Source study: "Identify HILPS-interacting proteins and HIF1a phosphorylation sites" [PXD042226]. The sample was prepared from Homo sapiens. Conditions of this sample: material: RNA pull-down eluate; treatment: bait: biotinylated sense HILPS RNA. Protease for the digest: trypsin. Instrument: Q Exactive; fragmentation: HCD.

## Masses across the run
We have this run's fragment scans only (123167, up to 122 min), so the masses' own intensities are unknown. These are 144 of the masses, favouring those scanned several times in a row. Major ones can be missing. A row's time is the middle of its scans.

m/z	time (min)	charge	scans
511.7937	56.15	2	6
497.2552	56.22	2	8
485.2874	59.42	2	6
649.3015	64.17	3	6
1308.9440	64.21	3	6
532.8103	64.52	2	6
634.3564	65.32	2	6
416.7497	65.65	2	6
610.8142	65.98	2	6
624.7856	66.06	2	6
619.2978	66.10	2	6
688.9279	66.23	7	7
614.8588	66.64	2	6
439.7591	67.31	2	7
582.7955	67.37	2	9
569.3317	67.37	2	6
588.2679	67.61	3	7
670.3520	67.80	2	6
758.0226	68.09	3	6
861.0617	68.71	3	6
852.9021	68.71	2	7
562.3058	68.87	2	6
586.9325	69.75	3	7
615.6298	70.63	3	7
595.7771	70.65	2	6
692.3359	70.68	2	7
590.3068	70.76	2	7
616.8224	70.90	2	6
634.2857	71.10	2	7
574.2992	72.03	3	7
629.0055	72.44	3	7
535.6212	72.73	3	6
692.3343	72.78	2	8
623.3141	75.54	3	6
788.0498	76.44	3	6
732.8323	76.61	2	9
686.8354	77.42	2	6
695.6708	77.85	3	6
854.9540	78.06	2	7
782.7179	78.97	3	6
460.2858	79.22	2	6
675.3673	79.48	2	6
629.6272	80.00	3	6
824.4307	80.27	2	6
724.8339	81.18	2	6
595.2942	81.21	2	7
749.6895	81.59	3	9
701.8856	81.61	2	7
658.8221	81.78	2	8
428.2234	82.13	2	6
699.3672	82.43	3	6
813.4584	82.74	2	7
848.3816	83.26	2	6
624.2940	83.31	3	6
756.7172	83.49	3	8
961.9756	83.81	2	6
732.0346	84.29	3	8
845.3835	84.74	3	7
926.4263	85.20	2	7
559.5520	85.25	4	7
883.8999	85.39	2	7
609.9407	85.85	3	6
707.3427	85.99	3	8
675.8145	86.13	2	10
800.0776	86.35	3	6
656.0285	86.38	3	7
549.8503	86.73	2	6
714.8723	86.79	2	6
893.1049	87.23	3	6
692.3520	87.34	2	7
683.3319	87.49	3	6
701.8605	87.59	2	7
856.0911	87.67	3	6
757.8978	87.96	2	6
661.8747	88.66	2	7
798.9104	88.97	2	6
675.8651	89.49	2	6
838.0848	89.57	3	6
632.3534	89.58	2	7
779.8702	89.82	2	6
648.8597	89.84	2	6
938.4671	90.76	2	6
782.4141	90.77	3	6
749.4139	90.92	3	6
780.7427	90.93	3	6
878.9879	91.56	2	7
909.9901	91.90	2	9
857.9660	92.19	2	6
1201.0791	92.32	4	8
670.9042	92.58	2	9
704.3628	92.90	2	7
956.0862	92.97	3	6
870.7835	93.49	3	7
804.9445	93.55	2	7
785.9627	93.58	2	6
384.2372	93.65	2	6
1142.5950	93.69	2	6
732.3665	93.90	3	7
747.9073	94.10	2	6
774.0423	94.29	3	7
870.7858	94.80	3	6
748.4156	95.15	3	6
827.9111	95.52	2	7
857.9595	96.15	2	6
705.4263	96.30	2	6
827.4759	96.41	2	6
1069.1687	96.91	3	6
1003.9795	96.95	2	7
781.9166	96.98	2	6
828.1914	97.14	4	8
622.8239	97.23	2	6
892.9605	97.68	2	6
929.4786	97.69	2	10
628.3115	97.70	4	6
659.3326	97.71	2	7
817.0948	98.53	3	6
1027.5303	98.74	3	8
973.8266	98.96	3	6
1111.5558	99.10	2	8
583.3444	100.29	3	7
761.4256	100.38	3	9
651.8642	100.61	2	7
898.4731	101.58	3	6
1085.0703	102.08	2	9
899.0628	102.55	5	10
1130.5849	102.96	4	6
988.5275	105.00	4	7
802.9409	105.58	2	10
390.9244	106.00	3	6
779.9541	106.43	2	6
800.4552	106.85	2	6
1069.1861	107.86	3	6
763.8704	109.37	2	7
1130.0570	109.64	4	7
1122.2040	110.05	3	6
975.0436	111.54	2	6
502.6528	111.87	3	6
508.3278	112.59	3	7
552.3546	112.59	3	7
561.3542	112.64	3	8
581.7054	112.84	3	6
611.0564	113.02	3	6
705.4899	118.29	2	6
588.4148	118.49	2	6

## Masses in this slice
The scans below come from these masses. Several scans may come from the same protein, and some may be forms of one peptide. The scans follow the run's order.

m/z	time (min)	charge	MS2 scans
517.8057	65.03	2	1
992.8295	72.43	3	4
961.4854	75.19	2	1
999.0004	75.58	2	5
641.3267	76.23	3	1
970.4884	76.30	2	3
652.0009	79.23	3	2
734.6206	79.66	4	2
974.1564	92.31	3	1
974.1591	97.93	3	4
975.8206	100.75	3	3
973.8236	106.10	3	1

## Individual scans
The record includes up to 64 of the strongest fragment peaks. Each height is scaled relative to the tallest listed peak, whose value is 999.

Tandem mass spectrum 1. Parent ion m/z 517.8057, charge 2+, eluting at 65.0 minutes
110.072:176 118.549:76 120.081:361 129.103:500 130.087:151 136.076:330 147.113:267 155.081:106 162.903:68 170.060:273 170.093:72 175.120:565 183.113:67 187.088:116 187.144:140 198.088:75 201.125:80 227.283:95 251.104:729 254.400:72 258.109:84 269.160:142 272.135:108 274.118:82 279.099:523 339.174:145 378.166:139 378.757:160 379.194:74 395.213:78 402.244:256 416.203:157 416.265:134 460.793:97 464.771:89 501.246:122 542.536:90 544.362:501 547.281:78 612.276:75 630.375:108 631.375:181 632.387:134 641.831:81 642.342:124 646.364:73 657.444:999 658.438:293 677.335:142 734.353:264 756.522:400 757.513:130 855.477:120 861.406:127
Match: DYVLKQIR [99%]
From: Acetyl-CoA carboxylase 1 (ACACA, Q13085)
What each peak is:
Imm-Y 136.076
y1 175.120
a2 251.104
b2 279.099
b3 378.166
y6++ 378.757
y3 416.265
y4 544.362
y5 657.444
y6 756.522

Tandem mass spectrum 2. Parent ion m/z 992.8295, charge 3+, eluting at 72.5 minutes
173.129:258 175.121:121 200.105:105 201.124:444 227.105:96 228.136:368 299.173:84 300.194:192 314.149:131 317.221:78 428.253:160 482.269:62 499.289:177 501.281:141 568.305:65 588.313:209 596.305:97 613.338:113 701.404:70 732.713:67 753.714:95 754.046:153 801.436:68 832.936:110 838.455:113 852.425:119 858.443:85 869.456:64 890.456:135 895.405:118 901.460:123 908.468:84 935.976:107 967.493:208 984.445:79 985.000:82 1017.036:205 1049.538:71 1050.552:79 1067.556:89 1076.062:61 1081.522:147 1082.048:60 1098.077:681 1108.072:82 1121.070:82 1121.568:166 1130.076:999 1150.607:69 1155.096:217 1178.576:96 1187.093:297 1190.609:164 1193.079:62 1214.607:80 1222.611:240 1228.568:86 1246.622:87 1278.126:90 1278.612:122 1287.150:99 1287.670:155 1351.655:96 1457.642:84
Match: SLVQANPE[+57.0215]VAMDSIIHM[+15.9949]TQHISPTQR [55%] or SLVQANPEVAM[+57.0215]DSIIHM[+15.9949]TQHISPTQR [10%] or SLVQANPEVAMD[+57.0215]SIIHM[+15.9949]TQHISPTQR [5%]
The site of the modification is ambiguous.
From: Acetyl-CoA carboxylase 1 (ACACA, Q13085), if the peptide is right
What each peak is (best match):
a2 173.129
y1 175.121
b2 201.124
VQA internal 299.173
b3 300.194
QAN internal 314.149
b4 428.253
b5-NH3 482.269
b5 499.289
y4 501.281
y5 588.313
b6-NH3 596.305
b6 613.338
y6 701.404
y14++ 832.936
y7 838.455
y15++ 890.456
b10-NH3 1049.538
y9-NH3 1050.552
y9 1067.556
y10-CH4SO 1150.607
y10 1214.607
b23-H2O++ 1278.126
b23-NH3++ 1278.612
b23++ 1287.150
y11-CH4SO 1287.670
y11 1351.655

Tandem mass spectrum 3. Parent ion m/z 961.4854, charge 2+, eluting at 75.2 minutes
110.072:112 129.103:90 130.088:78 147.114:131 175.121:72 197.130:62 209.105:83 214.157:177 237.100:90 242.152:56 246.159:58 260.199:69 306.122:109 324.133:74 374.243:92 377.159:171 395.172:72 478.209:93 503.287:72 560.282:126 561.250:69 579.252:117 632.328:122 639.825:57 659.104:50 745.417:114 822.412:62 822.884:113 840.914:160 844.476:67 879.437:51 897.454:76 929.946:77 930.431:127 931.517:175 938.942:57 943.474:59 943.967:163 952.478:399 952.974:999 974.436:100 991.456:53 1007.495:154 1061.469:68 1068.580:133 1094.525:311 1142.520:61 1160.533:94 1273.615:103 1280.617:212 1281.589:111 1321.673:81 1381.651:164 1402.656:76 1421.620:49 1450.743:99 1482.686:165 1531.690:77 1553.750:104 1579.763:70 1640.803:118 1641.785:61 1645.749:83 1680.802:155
Match: QLTEED[-18.0106]GVHSVIEENIK [80%]
From: Acetyl-CoA carboxylase 1 (ACACA, Q13085), if the peptide is right
What each peak is:
Imm-H 110.072
y1-H2O 129.103
y1-NH3 130.088
y1 147.114
a2 214.157
b2 242.152
y2 260.199
y3 374.243
y4 503.287
y5 632.328
y6 745.417
b15-H2O++ 822.884
y15++ 840.914
y7 844.476
b16-H2O++ 879.437
y16++ 897.454
y8 931.517
prec-H2O++ 952.478
prec-NH3++ 952.974
b9-NH3 974.436
b9 991.456
b10-NH3 1061.469
y9 1068.580
b11-NH3 1160.533
b12-NH3 1273.615
y12 1321.673
b13-NH3 1402.656
y13 1450.743
b14-NH3 1531.690
y14 1579.763
b15-NH3 1645.749
y15 1680.802

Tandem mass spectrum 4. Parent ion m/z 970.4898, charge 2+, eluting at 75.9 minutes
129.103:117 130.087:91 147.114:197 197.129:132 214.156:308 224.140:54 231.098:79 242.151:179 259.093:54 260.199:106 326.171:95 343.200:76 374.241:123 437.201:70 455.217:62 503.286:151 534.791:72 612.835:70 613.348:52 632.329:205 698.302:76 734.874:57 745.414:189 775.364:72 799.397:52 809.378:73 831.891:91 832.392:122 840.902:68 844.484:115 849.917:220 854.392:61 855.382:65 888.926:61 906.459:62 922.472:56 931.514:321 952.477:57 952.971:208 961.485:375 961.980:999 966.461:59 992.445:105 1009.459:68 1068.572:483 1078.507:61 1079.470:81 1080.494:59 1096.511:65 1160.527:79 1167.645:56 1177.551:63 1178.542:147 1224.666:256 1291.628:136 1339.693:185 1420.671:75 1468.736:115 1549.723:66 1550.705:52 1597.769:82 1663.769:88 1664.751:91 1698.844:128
Match: QLTEEDGVHSVIEENIK [99%]
From: Acetyl-CoA carboxylase 1 (ACACA, Q13085)
What each peak is:
y1-H2O 129.103
y1-NH3 130.087
y1 147.114
a2 214.156
b2-H2O 224.140
TE internal 231.098
b2 242.151
EE internal 259.093
y2 260.199
b3-NH3 326.171
b3 343.200
y3 374.241
b4-NH3 455.217
y4 503.286
y9++ 534.791
y11++ 612.835
y5 632.329
b6-H2O 698.302
y13++ 734.874
y6 745.414
b14-NH3++ 775.364
y14++ 799.397
b15-H2O++ 831.891
b15-H2O++ 13C 832.392
b15++ 840.902
y7 844.484
y15++ 849.917
b8-H2O 854.392
b8-NH3 855.382
b16-NH3++ 888.926
y16++ 906.459
y8 931.514
prec-H2O++ 961.485
prec-NH3++ 961.980
b9-NH3 992.445
b9 1009.459
y9 1068.572
b10-NH3 1079.470
y10 1167.645
b11-H2O 1177.551
b11-NH3 1178.542
y11 1224.666
b12-NH3 1291.628
y12 1339.693
b13-NH3 1420.671
y13 1468.736
b14-NH3 1549.723
y14 1597.769
b15-NH3 1663.769

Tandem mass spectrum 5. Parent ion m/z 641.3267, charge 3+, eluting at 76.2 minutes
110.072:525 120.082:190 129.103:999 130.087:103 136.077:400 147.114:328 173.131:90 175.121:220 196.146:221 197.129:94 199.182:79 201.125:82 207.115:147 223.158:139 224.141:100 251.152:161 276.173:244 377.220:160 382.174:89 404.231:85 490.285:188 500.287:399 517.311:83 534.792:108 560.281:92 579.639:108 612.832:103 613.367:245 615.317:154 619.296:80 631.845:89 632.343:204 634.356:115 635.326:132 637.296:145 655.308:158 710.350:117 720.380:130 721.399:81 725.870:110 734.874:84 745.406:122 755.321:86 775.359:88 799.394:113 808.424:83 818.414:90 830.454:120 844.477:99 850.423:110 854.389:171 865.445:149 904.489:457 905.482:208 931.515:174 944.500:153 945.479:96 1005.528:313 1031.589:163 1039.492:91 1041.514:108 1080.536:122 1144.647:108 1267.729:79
Compared with scan 4, this peptide measures about 18.01 Da lighter. Shared peaks include scan 4's y1, y6, y7, y8, y9++, y11++, y13++ and y14++.
Match: QLT[-18.0106]EEDGVHSVIEENIK [55%] or QLTEED[-18.0106]GVHSVIEENIK [5%]
The site of the modification is ambiguous.
From: Acetyl-CoA carboxylase 1 (ACACA, Q13085), if the peptide is right
What each peak is (best match):
Imm-H 110.072
y1-H2O 129.103
y1-NH3 130.087
y1 147.114
b2-H2O 224.141
y9++ 534.792
y11++ 612.832
prec-H2O+++ 635.326
b12-NH3++ 637.296
b13++ 710.350
y13-H2O++ 725.870
y13++ 734.874
y6 745.406
b7 755.321
y14++ 799.394
y7 844.477
b8 854.389
y8 931.515

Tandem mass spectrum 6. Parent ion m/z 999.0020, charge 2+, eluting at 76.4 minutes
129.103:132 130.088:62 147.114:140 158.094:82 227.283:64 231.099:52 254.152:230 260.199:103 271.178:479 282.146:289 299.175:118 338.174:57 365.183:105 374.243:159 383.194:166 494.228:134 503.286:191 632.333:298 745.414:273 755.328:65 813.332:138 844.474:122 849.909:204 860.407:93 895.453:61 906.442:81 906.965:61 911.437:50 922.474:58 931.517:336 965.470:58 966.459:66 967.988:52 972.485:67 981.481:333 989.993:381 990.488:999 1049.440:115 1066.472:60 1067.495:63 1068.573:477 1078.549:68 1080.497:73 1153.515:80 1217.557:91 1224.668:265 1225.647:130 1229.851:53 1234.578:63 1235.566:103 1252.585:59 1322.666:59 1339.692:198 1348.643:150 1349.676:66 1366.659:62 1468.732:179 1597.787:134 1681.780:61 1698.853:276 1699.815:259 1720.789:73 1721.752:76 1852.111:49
Match: no peptide assigned

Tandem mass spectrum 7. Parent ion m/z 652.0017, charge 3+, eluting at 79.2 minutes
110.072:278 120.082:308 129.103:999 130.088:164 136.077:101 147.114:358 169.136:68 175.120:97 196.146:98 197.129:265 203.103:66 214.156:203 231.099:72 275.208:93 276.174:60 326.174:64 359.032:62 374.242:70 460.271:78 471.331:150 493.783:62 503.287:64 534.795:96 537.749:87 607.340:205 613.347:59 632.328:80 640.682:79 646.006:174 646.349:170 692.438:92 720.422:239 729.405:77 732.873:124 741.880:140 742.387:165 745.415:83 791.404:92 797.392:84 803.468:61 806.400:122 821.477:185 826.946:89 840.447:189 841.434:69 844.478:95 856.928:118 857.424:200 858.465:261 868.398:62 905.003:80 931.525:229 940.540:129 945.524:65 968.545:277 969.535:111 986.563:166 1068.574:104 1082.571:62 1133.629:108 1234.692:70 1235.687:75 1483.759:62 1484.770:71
Against scan 4, this peptide measures about 14.02 Da heavier. Shared peaks include scan 4's y3, y4, y5, y6, y7, y8, y9 and y9++. Shifted by that mass, divided by the ion's charge: that scan's y13++ to 741.880, y14++ to 806.400, y15++ to 856.928.
Match: QLTEE[+14.0157]DGVHSVIEENIK [65%] or QLTEED[+14.0157]GVHSVIEENIK [15%] or QLTE[+14.0157]EDGVHSVIEENIK [5%]
The site of the modification is ambiguous.
From: Acetyl-CoA carboxylase 1 (ACACA, Q13085)
What each peak is (best match):
Imm-H 110.072
y1-H2O 129.103
y1-NH3 130.088
y1 147.114
a2 214.156
b3-NH3 326.174
y3 374.242
y4 503.287
y9++ 534.795
y5 632.328
y13-H2O++ 732.873
y13++ 741.880
y13++ 13C 742.387
y6 745.415
y14-H2O++ 797.392
y14++ 806.400
y7 844.478
y15++ 856.928
y15++ 13C 857.424
y8 931.525
y9 1068.574

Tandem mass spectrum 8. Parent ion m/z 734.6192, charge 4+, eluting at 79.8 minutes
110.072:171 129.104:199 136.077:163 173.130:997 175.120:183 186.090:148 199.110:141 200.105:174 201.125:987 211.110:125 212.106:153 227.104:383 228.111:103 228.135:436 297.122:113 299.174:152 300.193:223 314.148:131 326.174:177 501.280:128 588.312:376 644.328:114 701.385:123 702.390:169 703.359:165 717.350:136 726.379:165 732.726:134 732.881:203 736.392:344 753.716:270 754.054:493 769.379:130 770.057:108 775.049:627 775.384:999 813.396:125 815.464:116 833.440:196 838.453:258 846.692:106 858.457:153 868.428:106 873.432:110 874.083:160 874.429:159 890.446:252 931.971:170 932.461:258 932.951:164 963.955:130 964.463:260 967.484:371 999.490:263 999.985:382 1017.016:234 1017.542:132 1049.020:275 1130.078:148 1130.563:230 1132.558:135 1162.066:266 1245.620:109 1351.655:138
Match: SLVQANPEVAM[+15.9949]DSIIHM[+15.9949]TQHISPTQR [99%]
From: Acetyl-CoA carboxylase 1 (ACACA, Q13085)
What each peak is:
Imm-H 110.072
a2 173.130
y1 175.120
b2 201.125
VQA internal 299.174
b3 300.193
QAN internal 314.148
PEV internal 326.174
y4 501.280
y5 588.312
y12++ 732.881
y20+++ 775.049
y20+++ 13C 775.384
y7 838.453
y15++ 890.446
y16-CH4SO++ 931.971
y16++ 963.955
y16++ 13C 964.463
y17-CH4SO++ 967.484
y17++ 999.490
y17++ 13C 999.985
y18-CH4SO++ 1017.016
y18++ 1049.020
y20++ 1162.066
y22-H2O++ 1245.620
y11 1351.655

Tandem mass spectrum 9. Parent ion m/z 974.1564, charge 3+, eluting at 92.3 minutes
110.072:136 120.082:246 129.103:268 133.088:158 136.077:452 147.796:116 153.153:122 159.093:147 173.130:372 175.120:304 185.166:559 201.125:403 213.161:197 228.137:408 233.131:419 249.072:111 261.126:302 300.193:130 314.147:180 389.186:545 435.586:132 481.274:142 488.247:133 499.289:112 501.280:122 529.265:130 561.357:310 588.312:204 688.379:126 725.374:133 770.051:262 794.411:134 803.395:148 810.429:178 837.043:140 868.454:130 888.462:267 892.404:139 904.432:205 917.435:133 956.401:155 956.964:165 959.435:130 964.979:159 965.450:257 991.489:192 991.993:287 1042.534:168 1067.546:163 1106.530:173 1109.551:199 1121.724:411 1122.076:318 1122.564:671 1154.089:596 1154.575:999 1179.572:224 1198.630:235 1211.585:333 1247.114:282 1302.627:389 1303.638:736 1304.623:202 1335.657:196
Match: SLVQANPEVAM[+15.9949]DSIIHMTQ[+0.9840]HISPTQR [30%] or SLVQAN[+0.9840]PEVAM[+15.9949]DSIIHMTQHISPTQR [25%] or SLVQANPEVAM[+15.9949]DSIIHMTQHISPTQR picked at isotope +1 [10%] or SLVQANPEVAMDSIIHM[+15.9949]TQ[+0.9840]HISPTQR [5%]
From: Acetyl-CoA carboxylase 1 (ACACA, Q13085), if the peptide is right
What each peak is (best match):
Imm-H 110.072
a2 173.130
y1 175.120
b2 201.125
b3 300.193
QAN internal 314.147
b5-H2O 481.274
b5 499.289
y4 501.280
y5 588.312
y12++ 725.374
y17++ 991.993
y20-CH4SO++ 1122.564
y20++ 1154.575
y21++ 1211.585
y22++ 1247.114
y23-NH3++ 1302.627

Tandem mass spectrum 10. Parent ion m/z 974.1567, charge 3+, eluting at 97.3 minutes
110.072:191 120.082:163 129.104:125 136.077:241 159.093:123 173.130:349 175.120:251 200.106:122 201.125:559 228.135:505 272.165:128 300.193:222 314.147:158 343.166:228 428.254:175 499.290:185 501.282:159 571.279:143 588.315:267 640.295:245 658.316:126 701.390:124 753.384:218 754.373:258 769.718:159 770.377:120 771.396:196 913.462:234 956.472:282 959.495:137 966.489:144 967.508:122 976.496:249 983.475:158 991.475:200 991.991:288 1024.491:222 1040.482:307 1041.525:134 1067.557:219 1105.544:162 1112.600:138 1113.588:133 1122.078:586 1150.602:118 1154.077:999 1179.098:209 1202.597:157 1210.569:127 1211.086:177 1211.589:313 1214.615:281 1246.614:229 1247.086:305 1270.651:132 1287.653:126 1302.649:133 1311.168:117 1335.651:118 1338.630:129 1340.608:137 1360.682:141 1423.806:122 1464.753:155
Match: SLVQANPEVAMDSIIHM[+15.9949]TQHISPTQR picked at isotope +1 [80%] or SLVQAN[+0.9840]PEVAMDSIIHM[+15.9949]TQHISPTQR [10%]
The extra dalton could be deamidation or an isotope peak.
From: Acetyl-CoA carboxylase 1 (ACACA, Q13085)
What each peak is (best match):
Imm-H 110.072
a2 173.130
y1 175.120
b2 201.125
b3 300.193
QAN internal 314.147
b4 428.254
b5 499.290
y4 501.282
y5-NH3 571.279
y5 588.315
y6 701.390
y17-CH4SO++ 959.495
y17++ 991.475
b19++ 1041.525
y9 1067.557
y19++ 1105.544
y20-CH4SO++ 1122.078
y10-CH4SO 1150.602
y20++ 1154.077
y21-CH4SO++ 1179.098
y21-NH3++ 1202.597
y21++ 1211.086
y21++ 13C 1211.589
y10 1214.615
y22++ 1246.614
y12 1464.753

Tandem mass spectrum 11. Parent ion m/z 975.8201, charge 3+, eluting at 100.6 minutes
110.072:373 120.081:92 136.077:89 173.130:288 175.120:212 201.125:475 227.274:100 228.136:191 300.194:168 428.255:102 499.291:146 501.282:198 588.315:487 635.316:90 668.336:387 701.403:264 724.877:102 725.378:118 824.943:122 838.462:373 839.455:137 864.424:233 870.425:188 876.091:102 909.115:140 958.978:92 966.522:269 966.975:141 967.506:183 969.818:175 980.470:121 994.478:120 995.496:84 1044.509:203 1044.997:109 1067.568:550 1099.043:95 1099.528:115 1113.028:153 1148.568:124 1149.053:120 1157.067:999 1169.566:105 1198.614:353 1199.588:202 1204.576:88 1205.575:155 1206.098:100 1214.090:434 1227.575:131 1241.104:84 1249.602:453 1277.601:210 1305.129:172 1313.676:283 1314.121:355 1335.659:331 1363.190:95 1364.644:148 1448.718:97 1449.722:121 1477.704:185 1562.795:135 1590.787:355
Relative to scan 8, the neutral mass is about 10.01 Da lighter. The peaks in common include that scan's b2, b3, y1, y4, y5 and y7. Moved by the same mass, divided by the ion's charge: scan 8's y17++ to 994.478, y20++ to 1157.067.
Match: SLVQANPEVAMDSIIHMTQHISPTQR + a sodium ion in place of a proton (+21.982 Da) (site open) [90%]
From: Acetyl-CoA carboxylase 1 (ACACA, Q13085)
What each peak is:
Imm-H 110.072
a2 173.130
y1 175.120
b2 201.125
VQ internal 228.136
b3 300.194
b4 428.255
b5 499.291
y4 501.282
y5 588.315
y11++ 668.336
y6 701.403
y12++ 724.877
y12++ 13C 725.378
y14++ 824.943
y7 838.462
b16++ 864.424
y23+++ 876.091
y24+++ 909.115
y16++ 958.978
y8 966.522
prec-H2O+++ 969.818
b18++ 980.470
y17++ 994.478
b19++ 1044.509
y9 1067.568
y19-H2O++ 1099.528
b20++ 1113.028
y20-NH3++ 1148.568
y20++ 1157.067
b21++ 1169.566
y10 1198.614
b22-NH3++ 1204.576
y21-NH3++ 1205.575
y21++ 1214.090
y22-NH3++ 1241.104
y22++ 1249.602
b12 1277.601
y23-NH3++ 1305.129
y11 1335.659
y24++ 1363.190
b13 1364.644
a14 1449.722
b14 1477.704
a15 1562.795
b15 1590.787

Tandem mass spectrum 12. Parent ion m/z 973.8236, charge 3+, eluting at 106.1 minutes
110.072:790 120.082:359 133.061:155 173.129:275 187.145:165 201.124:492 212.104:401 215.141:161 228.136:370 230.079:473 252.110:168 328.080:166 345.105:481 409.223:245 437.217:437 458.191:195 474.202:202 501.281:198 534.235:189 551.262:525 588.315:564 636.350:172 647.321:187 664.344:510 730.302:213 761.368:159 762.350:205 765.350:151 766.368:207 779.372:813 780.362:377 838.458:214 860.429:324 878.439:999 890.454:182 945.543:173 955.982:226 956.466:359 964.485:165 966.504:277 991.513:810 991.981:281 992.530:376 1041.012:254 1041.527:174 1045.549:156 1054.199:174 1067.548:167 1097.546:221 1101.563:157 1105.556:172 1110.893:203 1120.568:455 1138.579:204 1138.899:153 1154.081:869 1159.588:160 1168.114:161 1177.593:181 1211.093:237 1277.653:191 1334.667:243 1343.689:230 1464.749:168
Relative to scan 8, the neutral mass is about 16.00 Da lighter. The peaks in common include scan 8's b2, y4, y5, y7 and y15++. Moved by the same mass, divided by the ion's charge: scan 8's y18++ to 1041.012, y20++ to 1154.081.
Match: SLVQANPEVAMDSIIHM[+15.9949]TQHISPTQR [98%]
From: Acetyl-CoA carboxylase 1 (ACACA, Q13085)
What each peak is:
Imm-H 110.072
a2 173.129
b2 201.124
y4 501.281
y5 588.315
y7 838.458
y15++ 890.454
y16++ 955.982
y8 966.504
b10-H2O 991.513
b10-NH3 992.530
y18++ 1041.012
b19++ 1041.527
y9 1067.548
y19++ 1105.556
y20++ 1154.081
y21++ 1211.093
y12 1464.749

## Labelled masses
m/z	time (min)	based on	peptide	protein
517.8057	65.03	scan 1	DYVLKQIR	ACACA
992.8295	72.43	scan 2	SLVQANPE[+57.0215]VAMDSIIHM[+15.9949]TQHISPTQR (uncertain)	ACACA, if the peptide is right
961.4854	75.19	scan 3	QLTEED[-18.0106]GVHSVIEENIK (uncertain)	ACACA, if the peptide is right
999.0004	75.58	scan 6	no label	-
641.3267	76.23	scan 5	QLT[-18.0106]EEDGVHSVIEENIK (uncertain)	ACACA, if the peptide is right
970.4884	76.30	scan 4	QLTEEDGVHSVIEENIK	ACACA
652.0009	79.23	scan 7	QLTEE[+14.0157]DGVHSVIEENIK (site uncertain)	ACACA
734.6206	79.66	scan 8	SLVQANPEVAM[+15.9949]DSIIHM[+15.9949]TQHISPTQR	ACACA
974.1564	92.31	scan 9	SLVQANPEVAM[+15.9949]DSIIHMTQ[+0.9840]HISPTQR (only a guess)	ACACA, if the peptide is right
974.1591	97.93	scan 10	SLVQANPEVAMDSIIHM[+15.9949]TQHISPTQR picked at isotope +1 (uncertain)	ACACA
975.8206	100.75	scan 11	SLVQANPEVAMDSIIHMTQHISPTQR with a sodium ion in place of a proton (+21.982 Da); the site is not settled	ACACA
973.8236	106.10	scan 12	SLVQANPEVAMDSIIHM[+15.9949]TQHISPTQR	ACACA

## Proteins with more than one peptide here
- Scans 1, 4, 7, 8, 10, 11 and 12: 3 peptides of Acetyl-CoA carboxylase 1 (ACACA, Q13085). These scans cover residues 2277-2293 and 2298-2331 of its 2346 residues. Scans 2, 3, 5 and 9 may belong here too.